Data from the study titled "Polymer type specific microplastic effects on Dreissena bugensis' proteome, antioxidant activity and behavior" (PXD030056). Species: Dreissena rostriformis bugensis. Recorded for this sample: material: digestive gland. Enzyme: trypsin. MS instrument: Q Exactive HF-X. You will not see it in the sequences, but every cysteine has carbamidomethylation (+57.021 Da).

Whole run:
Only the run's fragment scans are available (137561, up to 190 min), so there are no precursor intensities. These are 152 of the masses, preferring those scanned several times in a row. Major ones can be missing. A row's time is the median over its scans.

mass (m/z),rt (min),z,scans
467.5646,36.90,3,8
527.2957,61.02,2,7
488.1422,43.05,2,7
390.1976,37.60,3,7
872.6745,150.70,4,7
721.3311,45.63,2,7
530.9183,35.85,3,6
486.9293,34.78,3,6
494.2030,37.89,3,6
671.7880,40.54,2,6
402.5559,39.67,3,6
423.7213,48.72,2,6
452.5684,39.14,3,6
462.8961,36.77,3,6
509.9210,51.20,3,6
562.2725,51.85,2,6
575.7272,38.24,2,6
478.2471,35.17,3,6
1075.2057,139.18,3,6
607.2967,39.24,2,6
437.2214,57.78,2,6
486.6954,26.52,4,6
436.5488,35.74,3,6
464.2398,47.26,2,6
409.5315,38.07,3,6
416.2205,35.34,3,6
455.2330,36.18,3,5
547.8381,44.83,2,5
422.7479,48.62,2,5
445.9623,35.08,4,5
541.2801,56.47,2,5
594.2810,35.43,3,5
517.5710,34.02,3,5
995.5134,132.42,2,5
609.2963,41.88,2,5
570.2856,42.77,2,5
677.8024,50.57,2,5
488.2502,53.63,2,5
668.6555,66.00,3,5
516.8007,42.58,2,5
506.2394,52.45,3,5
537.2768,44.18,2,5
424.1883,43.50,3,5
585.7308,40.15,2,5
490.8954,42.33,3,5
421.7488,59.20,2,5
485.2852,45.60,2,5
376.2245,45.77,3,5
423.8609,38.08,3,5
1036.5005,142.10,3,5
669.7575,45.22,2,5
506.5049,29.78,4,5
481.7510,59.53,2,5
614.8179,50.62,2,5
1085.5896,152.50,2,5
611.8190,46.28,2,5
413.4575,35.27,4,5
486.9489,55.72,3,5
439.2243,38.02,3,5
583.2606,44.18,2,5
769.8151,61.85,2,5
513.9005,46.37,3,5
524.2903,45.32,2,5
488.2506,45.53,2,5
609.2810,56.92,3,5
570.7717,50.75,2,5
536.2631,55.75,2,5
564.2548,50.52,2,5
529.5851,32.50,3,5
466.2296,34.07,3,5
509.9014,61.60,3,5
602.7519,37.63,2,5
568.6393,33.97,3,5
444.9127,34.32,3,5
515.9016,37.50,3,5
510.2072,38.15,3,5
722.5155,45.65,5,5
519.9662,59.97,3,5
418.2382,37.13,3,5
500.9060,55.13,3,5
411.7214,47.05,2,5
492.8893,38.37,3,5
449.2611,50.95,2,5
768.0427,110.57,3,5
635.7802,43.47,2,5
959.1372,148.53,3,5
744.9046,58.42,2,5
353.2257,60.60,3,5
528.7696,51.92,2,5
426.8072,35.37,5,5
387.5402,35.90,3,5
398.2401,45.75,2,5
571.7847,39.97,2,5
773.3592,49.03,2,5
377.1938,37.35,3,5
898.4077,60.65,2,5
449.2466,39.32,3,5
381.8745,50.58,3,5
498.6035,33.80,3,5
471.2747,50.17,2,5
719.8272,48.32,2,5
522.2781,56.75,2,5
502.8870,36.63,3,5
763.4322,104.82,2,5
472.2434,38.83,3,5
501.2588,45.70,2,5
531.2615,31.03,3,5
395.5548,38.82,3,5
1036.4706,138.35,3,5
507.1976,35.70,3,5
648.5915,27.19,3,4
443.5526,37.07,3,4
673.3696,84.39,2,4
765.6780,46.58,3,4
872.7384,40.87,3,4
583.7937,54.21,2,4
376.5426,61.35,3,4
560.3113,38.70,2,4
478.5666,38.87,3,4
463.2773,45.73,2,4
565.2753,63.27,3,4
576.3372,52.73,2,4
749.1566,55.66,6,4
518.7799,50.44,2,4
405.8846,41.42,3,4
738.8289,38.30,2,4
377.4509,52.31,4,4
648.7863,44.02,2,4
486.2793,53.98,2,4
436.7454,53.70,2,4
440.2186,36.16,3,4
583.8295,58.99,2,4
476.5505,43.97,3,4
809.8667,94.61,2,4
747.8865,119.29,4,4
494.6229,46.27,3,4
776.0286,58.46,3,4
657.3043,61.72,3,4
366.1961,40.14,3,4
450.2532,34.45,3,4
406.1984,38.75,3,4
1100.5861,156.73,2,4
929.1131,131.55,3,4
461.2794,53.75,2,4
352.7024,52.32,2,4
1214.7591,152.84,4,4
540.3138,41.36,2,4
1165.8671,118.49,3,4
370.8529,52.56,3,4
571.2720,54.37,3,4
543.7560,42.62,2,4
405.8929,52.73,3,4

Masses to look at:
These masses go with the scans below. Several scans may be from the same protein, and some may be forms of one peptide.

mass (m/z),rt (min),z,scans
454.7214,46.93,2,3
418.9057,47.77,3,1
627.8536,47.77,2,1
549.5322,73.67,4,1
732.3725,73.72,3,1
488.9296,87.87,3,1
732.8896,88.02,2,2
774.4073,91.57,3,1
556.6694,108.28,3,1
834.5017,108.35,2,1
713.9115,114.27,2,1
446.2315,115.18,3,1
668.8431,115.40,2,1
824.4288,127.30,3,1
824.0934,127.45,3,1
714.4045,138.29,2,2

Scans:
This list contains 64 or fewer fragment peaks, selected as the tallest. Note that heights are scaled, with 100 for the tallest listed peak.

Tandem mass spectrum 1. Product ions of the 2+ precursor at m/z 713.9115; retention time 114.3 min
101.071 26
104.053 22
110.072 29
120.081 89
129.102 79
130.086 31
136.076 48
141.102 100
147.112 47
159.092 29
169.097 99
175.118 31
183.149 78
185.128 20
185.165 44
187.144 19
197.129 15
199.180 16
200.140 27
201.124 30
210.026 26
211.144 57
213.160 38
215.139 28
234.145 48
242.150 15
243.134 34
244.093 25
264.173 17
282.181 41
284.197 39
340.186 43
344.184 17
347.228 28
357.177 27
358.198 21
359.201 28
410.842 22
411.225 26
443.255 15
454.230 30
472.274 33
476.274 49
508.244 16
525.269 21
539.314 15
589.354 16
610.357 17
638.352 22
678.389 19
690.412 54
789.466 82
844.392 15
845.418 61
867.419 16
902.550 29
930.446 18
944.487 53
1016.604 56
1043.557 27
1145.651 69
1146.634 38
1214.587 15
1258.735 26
Marked peaks:
  129.10 y1-H2O
  130.09 y1-NH3
  141.10 a2
  147.11 y1
  169.10 b2
  234.15 y2
  264.17 b3-H2O
  282.18 b3
  340.19 int PIE
  344.18 int TIE
  347.23 y3
  357.18 int IEN
  411.23 b4
  454.23 int PIEN
  476.27 y4
  508.24 b5-NH3
  525.27 b5
  589.35 y5
  610.36 a6
  638.35 b6
  678.39 y12^2
  690.41 y6
  789.47 y7
  902.55 y8
  1016.60 y9
  1145.65 y10
  1258.74 y11
Assignment: APIENIVTIELSK
Assignment confidence: firm, 99%
Other contenders: none close
From: PDZ domain-containing protein (DPMN_134996, A0A9D4G331, Dreissena polymorpha)

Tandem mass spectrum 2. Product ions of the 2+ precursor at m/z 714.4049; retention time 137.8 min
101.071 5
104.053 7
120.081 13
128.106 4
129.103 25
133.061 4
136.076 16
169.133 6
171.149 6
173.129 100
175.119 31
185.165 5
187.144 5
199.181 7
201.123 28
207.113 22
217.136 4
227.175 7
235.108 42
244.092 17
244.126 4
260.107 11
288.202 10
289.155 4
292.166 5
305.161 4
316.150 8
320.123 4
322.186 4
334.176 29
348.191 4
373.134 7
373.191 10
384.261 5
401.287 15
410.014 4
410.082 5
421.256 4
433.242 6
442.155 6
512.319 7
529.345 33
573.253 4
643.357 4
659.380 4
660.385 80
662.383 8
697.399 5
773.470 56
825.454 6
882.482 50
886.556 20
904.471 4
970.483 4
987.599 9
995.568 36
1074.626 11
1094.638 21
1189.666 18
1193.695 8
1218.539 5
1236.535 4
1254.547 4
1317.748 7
Marked peaks:
  101.07 imm(Q)
  120.08 imm(F)
  136.08 imm(Y)
  175.12 y1
  207.11 a2
  235.11 b2
  305.16 y2-NH3
  322.19 y2
  334.18 b3
  421.26 y3
  433.24 b4
  697.40 y5
  825.45 y6
  882.48 y7
  995.57 y8
  1094.64 y9
  1193.70 y10
Assignment: AYVVLGQYLVFR
Assignment confidence: firm, 99%
Other contenders: none close
From: Barrier-to-autointegration factor 1 (DPMN_093332, A0A9D4L591, Dreissena polymorpha)

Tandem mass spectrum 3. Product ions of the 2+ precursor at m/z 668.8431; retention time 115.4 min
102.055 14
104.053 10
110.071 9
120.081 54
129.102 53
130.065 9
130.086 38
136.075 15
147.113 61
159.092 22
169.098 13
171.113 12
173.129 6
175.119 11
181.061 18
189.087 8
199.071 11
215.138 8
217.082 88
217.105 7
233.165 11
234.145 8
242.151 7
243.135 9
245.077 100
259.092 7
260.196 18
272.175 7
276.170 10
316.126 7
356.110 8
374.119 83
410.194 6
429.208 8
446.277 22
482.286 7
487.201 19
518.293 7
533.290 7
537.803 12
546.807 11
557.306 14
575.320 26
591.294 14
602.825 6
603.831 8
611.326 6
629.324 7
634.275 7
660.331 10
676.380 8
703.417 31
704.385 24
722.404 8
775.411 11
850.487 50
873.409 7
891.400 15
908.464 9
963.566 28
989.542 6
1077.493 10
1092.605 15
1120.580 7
Marked peaks:
  102.06 imm(E)
  120.08 imm(F)
  129.10 y1-H2O
  130.09 y1-NH3
  147.11 y1
  159.09 imm(W)
  215.14 int EL-CO
  217.08 a2
  243.14 int EL
  245.08 b2
  259.09 int EE
  260.20 y2
  276.17 int FK
  356.11 b3-H2O
  374.12 b3
  446.28 y3
  482.29 y7^2
  487.20 b4
  518.29 int ELFK
  537.80 y8-H2O^2
  546.81 y8^2
  557.31 y4-H2O
  575.32 y4
  591.29 int FKEW
  602.83 y9-NH3^2
  611.33 y9^2
  634.28 b5
  660.33 precursor-NH3^2
  703.42 y5
  850.49 y6
  873.41 b7-H2O
  891.40 b7
  963.57 y7
  1077.49 b8
  1092.61 y8
Assignment: DEELFKEWLK
Assignment confidence: firm, 99%
Other contenders: none close
From: Barrier-to-autointegration factor 1 (DPMN_093332, A0A9D4L591, Dreissena polymorpha)

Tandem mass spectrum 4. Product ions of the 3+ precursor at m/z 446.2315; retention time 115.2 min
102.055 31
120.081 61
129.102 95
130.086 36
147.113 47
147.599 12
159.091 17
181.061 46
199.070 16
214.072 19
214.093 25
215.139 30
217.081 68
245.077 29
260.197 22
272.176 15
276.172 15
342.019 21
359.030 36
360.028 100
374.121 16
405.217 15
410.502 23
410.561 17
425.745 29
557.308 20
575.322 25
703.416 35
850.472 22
Same neutral mass as scan 3, at another charge and at about the same time. Shared peaks include scan 3's b2, b3, y1, y2, y4 and y5.
Marked peaks:
  102.06 imm(E)
  120.08 imm(F)
  129.10 y1-H2O
  130.09 y1-NH3
  147.11 y1
  159.09 imm(W)
  217.08 a2
  245.08 b2
  260.20 y2
  276.17 int FK
  374.12 b3
  405.22 int FKE
  425.75 y6^2
  557.31 y4-H2O
  575.32 y4
  703.42 y5
Assignment: DEELFKEWLK
Assignment confidence: firm, 99%
Other contenders: none close
From: Barrier-to-autointegration factor 1 (DPMN_093332, A0A9D4L591, Dreissena polymorpha)

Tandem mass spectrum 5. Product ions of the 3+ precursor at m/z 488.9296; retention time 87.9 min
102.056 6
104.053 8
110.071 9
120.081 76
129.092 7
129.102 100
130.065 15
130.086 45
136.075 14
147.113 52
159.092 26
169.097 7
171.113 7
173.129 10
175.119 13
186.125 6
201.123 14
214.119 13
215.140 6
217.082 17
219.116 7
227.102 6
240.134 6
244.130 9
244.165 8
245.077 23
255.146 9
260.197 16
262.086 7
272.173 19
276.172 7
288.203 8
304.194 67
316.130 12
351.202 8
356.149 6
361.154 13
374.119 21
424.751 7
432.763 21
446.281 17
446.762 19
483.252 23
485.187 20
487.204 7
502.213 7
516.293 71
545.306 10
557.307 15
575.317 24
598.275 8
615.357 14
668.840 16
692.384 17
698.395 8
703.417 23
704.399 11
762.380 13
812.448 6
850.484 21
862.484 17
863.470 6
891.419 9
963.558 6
Relative to scan 4, the neutral mass is about 128.09 Da heavier. The peaks in common include scan 4's y1, y2, y4 and y5. Shifted by that mass: scan 4's b3 to 502.21 (b4 here).
Marked peaks:
  102.06 imm(E)
  120.08 imm(F)
  129.10 y1-H2O
  130.09 y1-NH3
  147.11 y1
  159.09 imm(W)
  227.10 b2-NH3
  244.13 b2
  260.20 y2
  356.15 b3-NH3
  374.12 int DEE
  446.28 y3
  483.25 precursor-NH3^3
  485.19 b4-NH3
  487.20 int DEEL
  502.21 b4
  557.31 y4-H2O
  575.32 y4
  598.28 b5-NH3
  668.84 y10^2
  703.42 y5
  762.38 b6
  850.48 y6
  963.56 y7
Assignment: KDEELFKEWLK
Assignment confidence: firm, 99%
Other contenders: none close
From: Barrier-to-autointegration factor 1 (DPMN_093332, A0A9D4L591, Dreissena polymorpha)

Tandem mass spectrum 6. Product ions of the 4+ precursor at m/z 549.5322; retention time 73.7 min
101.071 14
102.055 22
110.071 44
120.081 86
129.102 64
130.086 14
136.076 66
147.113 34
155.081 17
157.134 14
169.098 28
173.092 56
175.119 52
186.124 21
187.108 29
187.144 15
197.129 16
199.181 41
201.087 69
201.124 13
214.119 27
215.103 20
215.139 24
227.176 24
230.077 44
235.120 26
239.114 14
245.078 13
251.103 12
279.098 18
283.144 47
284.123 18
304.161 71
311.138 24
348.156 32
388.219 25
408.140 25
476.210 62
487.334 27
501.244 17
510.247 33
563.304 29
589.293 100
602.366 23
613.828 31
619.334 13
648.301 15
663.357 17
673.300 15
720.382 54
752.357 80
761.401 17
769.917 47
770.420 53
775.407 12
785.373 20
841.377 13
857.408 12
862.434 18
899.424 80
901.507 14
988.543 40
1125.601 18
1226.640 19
Marked peaks:
  102.06 imm(E)
  110.07 imm(H)
  175.12 y1
  187.11 a2
  215.10 b2
  311.14 b3-H2O
  487.33 y4
  563.30 y10^2
  602.37 y5
  613.83 y11^2
  663.36 y12^2
  720.38 y13^2
  761.40 y14-NH3^2
  769.92 y14^2
  770.42 y14^2 M+1
  901.51 y8
  988.54 y9
  1125.60 y10
  1226.64 y11
Assignment: VDNDNVVNVTHSEAVDALKR
Assignment confidence: firm, 99%
Other contenders: none close
From: PDZ domain-containing protein (DPMN_134996, A0A9D4G331, Dreissena polymorpha)

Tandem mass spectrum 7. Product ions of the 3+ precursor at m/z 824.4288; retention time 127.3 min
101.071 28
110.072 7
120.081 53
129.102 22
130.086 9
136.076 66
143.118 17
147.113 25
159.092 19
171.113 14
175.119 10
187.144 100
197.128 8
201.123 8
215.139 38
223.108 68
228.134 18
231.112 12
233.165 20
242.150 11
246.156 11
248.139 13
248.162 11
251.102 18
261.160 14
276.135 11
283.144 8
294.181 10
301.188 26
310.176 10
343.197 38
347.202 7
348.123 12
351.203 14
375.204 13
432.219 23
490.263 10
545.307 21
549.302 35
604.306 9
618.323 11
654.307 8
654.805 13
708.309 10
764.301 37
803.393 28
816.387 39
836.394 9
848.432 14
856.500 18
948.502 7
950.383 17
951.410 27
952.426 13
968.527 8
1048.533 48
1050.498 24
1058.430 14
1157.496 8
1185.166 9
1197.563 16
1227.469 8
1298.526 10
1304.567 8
Marked peaks:
  101.07 imm(Q)
  110.07 imm(H)
  120.08 imm(F)
  129.10 y1-H2O
  130.09 y1-NH3
  143.12 a2
  147.11 y1
  171.11 b2
  228.13 b3
  248.16 y2
  375.20 b4
  1048.53 y10
Assignment: GLGFSIAGGIGNQHIPGDDGIFVTK selected as M+1
Assignment confidence: good, 90%
Other contenders: none close
From: PDZ domain-containing protein (DPMN_134996, A0A9D4G331, Dreissena polymorpha)

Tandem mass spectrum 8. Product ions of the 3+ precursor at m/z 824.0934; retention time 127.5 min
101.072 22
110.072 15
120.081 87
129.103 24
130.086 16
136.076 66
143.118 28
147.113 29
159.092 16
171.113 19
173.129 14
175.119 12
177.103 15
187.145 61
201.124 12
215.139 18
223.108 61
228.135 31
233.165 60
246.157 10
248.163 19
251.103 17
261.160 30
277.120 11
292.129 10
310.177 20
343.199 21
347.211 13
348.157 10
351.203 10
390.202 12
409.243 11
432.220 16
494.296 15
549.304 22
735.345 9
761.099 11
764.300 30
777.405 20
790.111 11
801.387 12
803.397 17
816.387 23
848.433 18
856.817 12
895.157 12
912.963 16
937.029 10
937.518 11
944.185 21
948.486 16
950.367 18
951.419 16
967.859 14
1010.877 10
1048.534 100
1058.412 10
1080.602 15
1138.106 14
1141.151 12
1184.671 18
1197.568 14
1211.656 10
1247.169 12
Marked peaks:
  101.07 imm(Q)
  110.07 imm(H)
  120.08 imm(F)
  129.10 y1-H2O
  130.09 y1-NH3
  143.12 a2
  147.11 y1
  171.11 b2
  228.14 b3
  248.16 y2
  292.13 int GFS
  494.30 y4
  912.96 y18^2
  948.49 y19^2
  1048.53 y10
Assignment: GLGFSIAGGIGNQHIPGDDGIFVTK
Assignment confidence: good, 90%
Other contenders: none close
From: PDZ domain-containing protein (DPMN_134996, A0A9D4G331, Dreissena polymorpha)

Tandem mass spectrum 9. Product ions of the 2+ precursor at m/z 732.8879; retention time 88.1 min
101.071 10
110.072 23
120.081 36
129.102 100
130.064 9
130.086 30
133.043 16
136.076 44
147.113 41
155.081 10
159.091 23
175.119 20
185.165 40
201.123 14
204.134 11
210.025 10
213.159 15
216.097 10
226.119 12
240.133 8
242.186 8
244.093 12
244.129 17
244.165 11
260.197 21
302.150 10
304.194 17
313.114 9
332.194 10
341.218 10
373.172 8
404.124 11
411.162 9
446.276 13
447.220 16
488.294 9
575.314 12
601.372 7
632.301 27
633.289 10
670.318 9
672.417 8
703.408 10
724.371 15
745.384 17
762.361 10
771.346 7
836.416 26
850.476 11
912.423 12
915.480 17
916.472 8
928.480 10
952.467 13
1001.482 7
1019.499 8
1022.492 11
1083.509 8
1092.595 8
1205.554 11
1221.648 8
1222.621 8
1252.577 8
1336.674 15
Same neutral mass as scan 5, in a different charge state and at about the same time. Recurring here: that scan's b2, y1, y2, y3, y4, y5 and y6.
Marked peaks:
  120.08 imm(F)
  129.10 y1-H2O
  130.09 y1-NH3
  147.11 y1
  159.09 imm(W)
  226.12 b2-H2O
  242.19 y2-H2O
  244.13 b2
  260.20 y2
  373.17 b3
  446.28 y3
  575.31 y4
  703.41 y5
  724.37 precursor-NH3^2
  762.36 b6
  850.48 y6
  1001.48 b8-H2O
  1019.50 b8
  1092.60 y8
  1221.65 y9
  1336.67 y10
Assignment: KDEELFKEWLK
Assignment confidence: firm, 99%
Other contenders: none close
From: Barrier-to-autointegration factor 1 (DPMN_093332, A0A9D4L591, Dreissena polymorpha)

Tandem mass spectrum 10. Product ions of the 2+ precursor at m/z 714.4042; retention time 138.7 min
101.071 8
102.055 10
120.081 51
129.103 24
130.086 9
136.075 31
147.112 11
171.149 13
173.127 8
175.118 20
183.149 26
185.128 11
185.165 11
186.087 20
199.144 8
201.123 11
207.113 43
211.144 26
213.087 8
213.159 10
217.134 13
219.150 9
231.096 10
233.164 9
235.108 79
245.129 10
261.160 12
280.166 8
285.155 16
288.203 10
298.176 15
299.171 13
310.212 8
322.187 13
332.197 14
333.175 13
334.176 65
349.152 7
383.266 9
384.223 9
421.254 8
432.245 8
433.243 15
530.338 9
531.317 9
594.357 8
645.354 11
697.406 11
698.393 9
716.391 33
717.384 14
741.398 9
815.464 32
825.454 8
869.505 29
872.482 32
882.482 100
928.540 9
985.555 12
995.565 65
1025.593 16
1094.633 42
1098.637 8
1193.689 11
Same precursor as scan 2. Recurring here: scan 2's y2, y3, y5, y6, y7, y8, y9 and y10.
Marked peaks:
  101.07 imm(Q)
  120.08 imm(F)
  136.08 imm(Y)
  171.15 int VV-CO
  175.12 y1
  185.17 int VL-CO
  186.09 int GQ
  199.14 int VV
  207.11 a2
  213.16 int VL
  235.11 b2
  299.17 int LGQ
  322.19 y2
  334.18 b3
  349.15 int GQY
  421.25 y3
  433.24 b4
  697.41 y5
  825.45 y6
  882.48 y7
  995.57 y8
  1094.63 y9
  1193.69 y10
Assignment: AYVVLGQYLVFR
Assignment confidence: firm, 99%
Other contenders: none close
From: Barrier-to-autointegration factor 1 (DPMN_093332, A0A9D4L591, Dreissena polymorpha)

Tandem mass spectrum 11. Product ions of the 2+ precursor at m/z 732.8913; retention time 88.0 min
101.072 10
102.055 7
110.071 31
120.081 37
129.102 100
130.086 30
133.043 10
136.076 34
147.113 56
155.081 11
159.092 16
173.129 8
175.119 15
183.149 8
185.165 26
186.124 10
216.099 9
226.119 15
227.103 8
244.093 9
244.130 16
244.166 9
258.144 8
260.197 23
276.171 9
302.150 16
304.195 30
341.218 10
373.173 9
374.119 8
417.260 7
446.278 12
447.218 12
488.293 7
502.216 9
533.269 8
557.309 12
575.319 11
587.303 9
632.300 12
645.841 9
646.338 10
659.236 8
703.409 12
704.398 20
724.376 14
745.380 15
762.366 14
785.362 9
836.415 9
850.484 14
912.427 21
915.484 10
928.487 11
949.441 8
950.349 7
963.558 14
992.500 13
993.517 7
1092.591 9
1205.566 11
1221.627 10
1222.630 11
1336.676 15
Same neutral mass as scan 5, in a different charge state and at about the same time. The peaks in common include that scan's b6, y1, y2, y3, y4, y5, y6 and y7.
Marked peaks:
  102.06 imm(E)
  120.08 imm(F)
  129.10 y1-H2O
  130.09 y1-NH3
  147.11 y1
  159.09 imm(W)
  226.12 b2-H2O
  227.10 b2-NH3
  244.13 b2
  260.20 y2
  373.17 b3
  374.12 int DEE
  446.28 y3
  502.22 b4
  557.31 y4-H2O
  575.32 y4
  703.41 y5
  724.38 precursor-NH3^2
  762.37 b6
  850.48 y6
  963.56 y7
  1092.59 y8
  1205.57 b9
  1336.68 y10
Assignment: KDEELFKEWLK
Assignment confidence: firm, 99%
Other contenders: none close
From: Barrier-to-autointegration factor 1 (DPMN_093332, A0A9D4L591, Dreissena polymorpha)

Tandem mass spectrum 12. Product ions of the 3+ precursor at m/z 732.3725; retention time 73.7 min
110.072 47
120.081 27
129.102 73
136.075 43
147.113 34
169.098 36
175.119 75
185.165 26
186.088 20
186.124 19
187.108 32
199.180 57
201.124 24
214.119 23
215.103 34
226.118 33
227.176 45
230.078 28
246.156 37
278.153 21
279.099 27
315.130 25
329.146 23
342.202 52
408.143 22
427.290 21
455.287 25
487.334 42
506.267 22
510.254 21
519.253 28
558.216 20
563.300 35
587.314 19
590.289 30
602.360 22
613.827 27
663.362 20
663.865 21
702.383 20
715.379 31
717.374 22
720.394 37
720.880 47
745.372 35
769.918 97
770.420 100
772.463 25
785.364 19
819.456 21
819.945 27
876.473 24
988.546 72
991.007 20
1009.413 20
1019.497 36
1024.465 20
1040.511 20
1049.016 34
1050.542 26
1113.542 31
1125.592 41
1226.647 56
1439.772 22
The same neutral mass as scan 6, in a different charge state and at about the same time. Shared peaks include scan 6's y5, y9, y10, y10^2, y11, y11^2, y12^2 and y14^2.
Marked peaks:
  110.07 imm(H)
  175.12 y1
  187.11 a2
  215.10 b2
  329.15 b3
  487.33 y4
  558.22 b5
  563.30 y10^2
  602.36 y5
  613.83 y11^2
  663.36 y12^2
  663.87 y12^2 M+1
  769.92 y14^2
  770.42 y14^2 M+1
  772.46 y7
  819.46 y15^2
  876.47 y16^2
  988.55 y9
  991.01 y18^2
  1125.59 y10
  1226.65 y11
  1439.77 y13
Assignment: VDNDNVVNVTHSEAVDALKR
Assignment confidence: firm, 99%
Other contenders: none close
From: PDZ domain-containing protein (DPMN_134996, A0A9D4G331, Dreissena polymorpha)

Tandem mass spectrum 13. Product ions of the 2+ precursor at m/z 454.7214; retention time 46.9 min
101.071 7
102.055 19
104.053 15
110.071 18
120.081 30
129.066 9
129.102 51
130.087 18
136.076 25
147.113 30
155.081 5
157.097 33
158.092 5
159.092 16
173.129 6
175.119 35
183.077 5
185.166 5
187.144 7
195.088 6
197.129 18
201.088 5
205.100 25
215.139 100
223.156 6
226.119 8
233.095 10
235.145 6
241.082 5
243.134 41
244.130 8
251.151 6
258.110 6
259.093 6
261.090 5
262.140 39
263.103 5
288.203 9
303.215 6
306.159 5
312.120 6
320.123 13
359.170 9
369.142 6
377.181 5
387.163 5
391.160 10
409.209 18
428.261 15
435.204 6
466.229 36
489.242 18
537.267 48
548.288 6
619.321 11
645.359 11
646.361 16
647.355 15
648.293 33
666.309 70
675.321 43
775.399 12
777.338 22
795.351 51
Marked peaks:
  101.07 int AG-CO
  102.06 imm(E)
  120.08 imm(F)
  129.07 int AG
  129.10 y1-H2O
  130.09 y1-NH3
  147.11 y1
  183.08 int EA-H2O
  201.09 int EA
  215.14 a2
  241.08 int EE-H2O
  243.13 b2
  244.13 y2-H2O
  258.11 int EAG
  259.09 int EE
  262.14 y2
  263.10 int FD
  320.12 int GFD
  391.16 int AGFD
  409.21 y3
  466.23 y4
  537.27 y5
  648.29 y6-H2O
  666.31 y6
  777.34 y7-H2O
  795.35 y7
Assignment: LEEAGFDK
Assignment confidence: firm, 99%
Other contenders: none close
From: Barrier-to-autointegration factor 1 (DPMN_093332, A0A9D4L591, Dreissena polymorpha)

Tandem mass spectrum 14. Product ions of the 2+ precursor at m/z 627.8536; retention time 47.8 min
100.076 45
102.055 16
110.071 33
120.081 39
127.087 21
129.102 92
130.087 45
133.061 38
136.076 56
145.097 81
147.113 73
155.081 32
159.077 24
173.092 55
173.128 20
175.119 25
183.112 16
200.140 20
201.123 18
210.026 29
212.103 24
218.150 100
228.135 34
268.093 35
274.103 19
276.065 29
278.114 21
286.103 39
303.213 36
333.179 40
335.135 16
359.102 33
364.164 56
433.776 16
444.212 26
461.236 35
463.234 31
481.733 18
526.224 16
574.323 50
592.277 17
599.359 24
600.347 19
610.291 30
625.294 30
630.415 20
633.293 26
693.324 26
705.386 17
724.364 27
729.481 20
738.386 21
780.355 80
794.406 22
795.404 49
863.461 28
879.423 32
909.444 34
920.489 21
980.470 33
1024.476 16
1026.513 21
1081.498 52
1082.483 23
Marked peaks:
  102.06 imm(E)
  110.07 imm(H)
  129.10 y1-H2O
  130.09 y1-NH3
  145.10 a2
  147.11 y1
  155.08 b2-H2O
  173.09 b2
  200.14 y2-H2O
  201.12 y2-NH3
  218.15 y2
  433.78 y8^2
  526.22 b5
  625.29 b6
  630.42 y6
  724.36 b7
  729.48 y7
  920.49 b9-H2O
Assignment: ATSEHVVLTVAK
Assignment confidence: firm, 99%
Other contenders: none close
From: PDZ domain-containing protein (DPMN_134996, A0A9D4G331, Dreissena polymorpha)

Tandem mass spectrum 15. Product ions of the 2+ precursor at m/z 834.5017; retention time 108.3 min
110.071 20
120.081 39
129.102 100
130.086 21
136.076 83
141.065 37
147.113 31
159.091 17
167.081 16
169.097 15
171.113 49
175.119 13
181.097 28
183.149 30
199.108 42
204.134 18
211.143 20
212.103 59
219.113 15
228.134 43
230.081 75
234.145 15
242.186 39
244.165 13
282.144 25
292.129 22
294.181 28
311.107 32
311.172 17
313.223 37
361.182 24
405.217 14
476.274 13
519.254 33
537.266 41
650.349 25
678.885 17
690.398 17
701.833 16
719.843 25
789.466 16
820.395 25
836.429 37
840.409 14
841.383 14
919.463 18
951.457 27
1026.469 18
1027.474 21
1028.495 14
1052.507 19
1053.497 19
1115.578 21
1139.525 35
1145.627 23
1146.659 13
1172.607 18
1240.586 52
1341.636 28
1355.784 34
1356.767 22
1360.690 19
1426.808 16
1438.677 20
Against scan 1, the neutral mass is about 241.18 Da heavier. Recurring here: scan 1's y1, y2, y4, y6, y7 and y10.
Marked peaks:
  129.10 y1-H2O
  130.09 y1-NH3
  147.11 y1
  234.15 y2
  242.19 b2
  313.22 b3
  476.27 y4
  690.40 y6
  789.47 y7
  1145.63 y10
  1355.78 y12
  1426.81 y13
Assignment: LKAPIENIVTIELSK
Assignment confidence: good, 90%
Other contenders: none close
From: PDZ domain-containing protein (DPMN_134996, A0A9D4G331, Dreissena polymorpha)

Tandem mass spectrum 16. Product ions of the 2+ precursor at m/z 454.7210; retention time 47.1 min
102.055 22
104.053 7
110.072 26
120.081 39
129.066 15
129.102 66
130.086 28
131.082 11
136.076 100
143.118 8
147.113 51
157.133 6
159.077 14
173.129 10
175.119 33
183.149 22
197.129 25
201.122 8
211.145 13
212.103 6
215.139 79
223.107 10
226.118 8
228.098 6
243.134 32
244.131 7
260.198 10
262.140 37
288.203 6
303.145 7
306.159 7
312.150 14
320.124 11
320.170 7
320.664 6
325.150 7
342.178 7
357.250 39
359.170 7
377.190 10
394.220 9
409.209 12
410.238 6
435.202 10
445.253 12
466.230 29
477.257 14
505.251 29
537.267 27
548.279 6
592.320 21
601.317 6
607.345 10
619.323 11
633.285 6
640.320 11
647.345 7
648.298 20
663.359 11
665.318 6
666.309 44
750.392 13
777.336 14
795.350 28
The same precursor as scan 13 and at about the same time. Recurring here: scan 13's b2, y1, y2, y3, y4, y5, y6 and y7.
Marked peaks:
  102.06 imm(E)
  120.08 imm(F)
  129.10 y1-H2O
  130.09 y1-NH3
  147.11 y1
  215.14 a2
  243.13 b2
  244.13 y2-H2O
  262.14 y2
  320.12 int GFD
  409.21 y3
  466.23 y4
  537.27 y5
  648.30 y6-H2O
  666.31 y6
  777.34 y7-H2O
  795.35 y7
Assignment: LEEAGFDK
Assignment confidence: firm, 99%
Other contenders: none close
From: Barrier-to-autointegration factor 1 (DPMN_093332, A0A9D4L591, Dreissena polymorpha)

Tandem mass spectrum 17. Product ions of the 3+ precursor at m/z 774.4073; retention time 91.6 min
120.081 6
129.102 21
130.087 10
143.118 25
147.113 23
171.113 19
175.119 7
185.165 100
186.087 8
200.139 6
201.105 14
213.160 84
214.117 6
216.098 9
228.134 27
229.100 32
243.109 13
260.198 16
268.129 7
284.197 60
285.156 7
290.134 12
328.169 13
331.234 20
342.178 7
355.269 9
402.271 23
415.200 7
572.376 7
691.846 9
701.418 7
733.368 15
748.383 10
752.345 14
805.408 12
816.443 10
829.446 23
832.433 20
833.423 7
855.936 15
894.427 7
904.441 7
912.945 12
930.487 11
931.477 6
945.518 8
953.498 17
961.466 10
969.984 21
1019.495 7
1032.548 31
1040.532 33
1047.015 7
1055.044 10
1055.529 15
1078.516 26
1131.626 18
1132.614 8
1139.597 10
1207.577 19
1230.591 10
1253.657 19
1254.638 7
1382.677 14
Marked peaks:
  129.10 y1-H2O
  130.09 y1-NH3
  143.12 int VA-CO
  147.11 y1
  171.11 int VA
  185.17 a2
  200.14 int NL-CO
  213.16 b2
  214.12 int VN
  216.10 int NT
  228.13 int NL
  260.20 y2
  284.20 b3
  285.16 int AVN
  331.23 y3
  402.27 y4
  572.38 y6
  691.85 y13^2
  701.42 y7
  748.38 y14^2
  805.41 y15^2
  816.44 y8
  855.94 y16^2
  904.44 y17-NH3^2
  912.95 y17^2
  953.50 y9
  961.47 y18-NH3^2
  969.98 y18^2
  1019.50 y19^2
  1040.53 y10
  1055.04 y20^2
  1139.60 y11
  1253.66 y12
  1382.68 y13
Assignment: LVAVNNTNLENVSHDEAVAALK
Assignment confidence: firm, 99%
Other contenders: none close
From: PDZ domain-containing protein (DPMN_134996, A0A9D4G331, Dreissena polymorpha)

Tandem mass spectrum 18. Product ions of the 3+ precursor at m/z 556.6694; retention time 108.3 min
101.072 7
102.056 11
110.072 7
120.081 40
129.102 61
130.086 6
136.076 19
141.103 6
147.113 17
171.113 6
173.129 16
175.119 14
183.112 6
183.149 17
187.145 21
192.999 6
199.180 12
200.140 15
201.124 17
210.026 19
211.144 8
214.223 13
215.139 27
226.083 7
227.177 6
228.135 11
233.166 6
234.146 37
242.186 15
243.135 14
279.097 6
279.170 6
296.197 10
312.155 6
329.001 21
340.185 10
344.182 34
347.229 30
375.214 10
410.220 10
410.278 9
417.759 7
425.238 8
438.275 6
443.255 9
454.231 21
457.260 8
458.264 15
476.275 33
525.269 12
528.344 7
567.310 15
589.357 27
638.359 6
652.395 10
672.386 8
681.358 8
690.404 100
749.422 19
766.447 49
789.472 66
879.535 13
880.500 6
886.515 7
Same neutral mass as scan 15, at another charge and at about the same time. Shared peaks include scan 15's b2, y1, y2, y4, y6 and y7.
Marked peaks:
  102.06 imm(E)
  129.10 y1-H2O
  130.09 y1-NH3
  147.11 y1
  173.13 int VT-CO
  183.11 int VT-H2O
  183.15 int PI-CO
  187.15 int TI-CO
  200.14 int KA
  201.12 int VT
  211.14 int PI
  215.14 int TI
  228.14 int NI
  234.15 y2
  242.19 b2
  243.14 int IE
  296.20 b3-NH3
  340.19 int PIE
  344.18 int TIE
  347.23 y3
  375.21 b7-NH3^2
  410.28 b4
  454.23 int PIEN
  458.26 y4-H2O
  476.28 y4
  589.36 y5
  690.40 y6
  749.42 b7-NH3
  766.45 b7
  789.47 y7
  879.54 b8
Assignment: LKAPIENIVTIELSK
Assignment confidence: firm, 99%
Other contenders: none close
From: PDZ domain-containing protein (DPMN_134996, A0A9D4G331, Dreissena polymorpha)

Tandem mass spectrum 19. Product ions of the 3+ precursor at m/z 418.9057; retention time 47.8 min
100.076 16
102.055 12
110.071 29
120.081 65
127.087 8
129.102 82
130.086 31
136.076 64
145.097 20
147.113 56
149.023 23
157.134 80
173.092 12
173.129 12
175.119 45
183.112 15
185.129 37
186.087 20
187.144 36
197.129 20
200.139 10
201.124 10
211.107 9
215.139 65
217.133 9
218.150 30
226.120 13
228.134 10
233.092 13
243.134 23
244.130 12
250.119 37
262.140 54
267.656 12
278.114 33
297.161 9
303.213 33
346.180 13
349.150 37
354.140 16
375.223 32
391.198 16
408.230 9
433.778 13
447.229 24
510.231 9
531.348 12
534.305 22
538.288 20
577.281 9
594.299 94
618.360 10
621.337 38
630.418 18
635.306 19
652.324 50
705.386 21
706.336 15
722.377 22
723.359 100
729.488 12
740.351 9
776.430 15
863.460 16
Same neutral mass as scan 14, in a different charge state and at about the same time. Shared peaks include that scan's b2, y1, y2, y6, y7 and y8^2.
Marked peaks:
  102.06 imm(E)
  110.07 imm(H)
  129.10 y1-H2O
  130.09 y1-NH3
  145.10 a2
  147.11 y1
  173.09 b2
  200.14 y2-H2O
  201.12 y2-NH3
  218.15 y2
  433.78 y8^2
  531.35 y5
  630.42 y6
  729.49 y7
Assignment: ATSEHVVLTVAK
Assignment confidence: good, 90%
Other contenders: none close
From: PDZ domain-containing protein (DPMN_134996, A0A9D4G331, Dreissena polymorpha)

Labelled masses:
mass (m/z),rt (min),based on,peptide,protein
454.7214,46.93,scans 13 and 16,LEEAGFDK,Barrier-to-autointegration factor 1 (A0A9D4L591)
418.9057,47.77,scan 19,ATSEHVVLTVAK,PDZ domain-containing protein (A0A9D4G331)
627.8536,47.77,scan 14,ATSEHVVLTVAK,PDZ domain-containing protein (A0A9D4G331)
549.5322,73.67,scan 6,VDNDNVVNVTHSEAVDALKR,PDZ domain-containing protein (A0A9D4G331)
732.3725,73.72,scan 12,VDNDNVVNVTHSEAVDALKR,PDZ domain-containing protein (A0A9D4G331)
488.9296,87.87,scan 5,KDEELFKEWLK,Barrier-to-autointegration factor 1 (A0A9D4L591)
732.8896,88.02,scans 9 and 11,KDEELFKEWLK,Barrier-to-autointegration factor 1 (A0A9D4L591)
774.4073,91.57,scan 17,LVAVNNTNLENVSHDEAVAALK,PDZ domain-containing protein (A0A9D4G331)
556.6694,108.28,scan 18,LKAPIENIVTIELSK,PDZ domain-containing protein (A0A9D4G331)
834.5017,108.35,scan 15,LKAPIENIVTIELSK,PDZ domain-containing protein (A0A9D4G331)
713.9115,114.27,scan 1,APIENIVTIELSK,PDZ domain-containing protein (A0A9D4G331)
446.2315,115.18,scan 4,DEELFKEWLK,Barrier-to-autointegration factor 1 (A0A9D4L591)
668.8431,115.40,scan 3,DEELFKEWLK,Barrier-to-autointegration factor 1 (A0A9D4L591)
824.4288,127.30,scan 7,GLGFSIAGGIGNQHIPGDDGIFVTK selected as M+1,PDZ domain-containing protein (A0A9D4G331)
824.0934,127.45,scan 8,GLGFSIAGGIGNQHIPGDDGIFVTK,PDZ domain-containing protein (A0A9D4G331)
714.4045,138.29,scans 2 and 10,AYVVLGQYLVFR,Barrier-to-autointegration factor 1 (A0A9D4L591)

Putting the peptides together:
- Scans 1, 6, 7, 8, 12, 14, 15, 17, 18 and 19: 6 peptides of PDZ domain-containing protein (DPMN_134996, A0A9D4G331, Dreissena polymorpha). These scans cover residues 8-27, 39-53, 57-81 and 100-133 of its 230 residues.
- Scans 2, 3, 4, 5, 9, 10, 11, 13 and 16: 4 peptides of Barrier-to-autointegration factor 1 (DPMN_093332, A0A9D4L591, Dreissena polymorpha). These scans cover residues 35-65 of its 90 residues.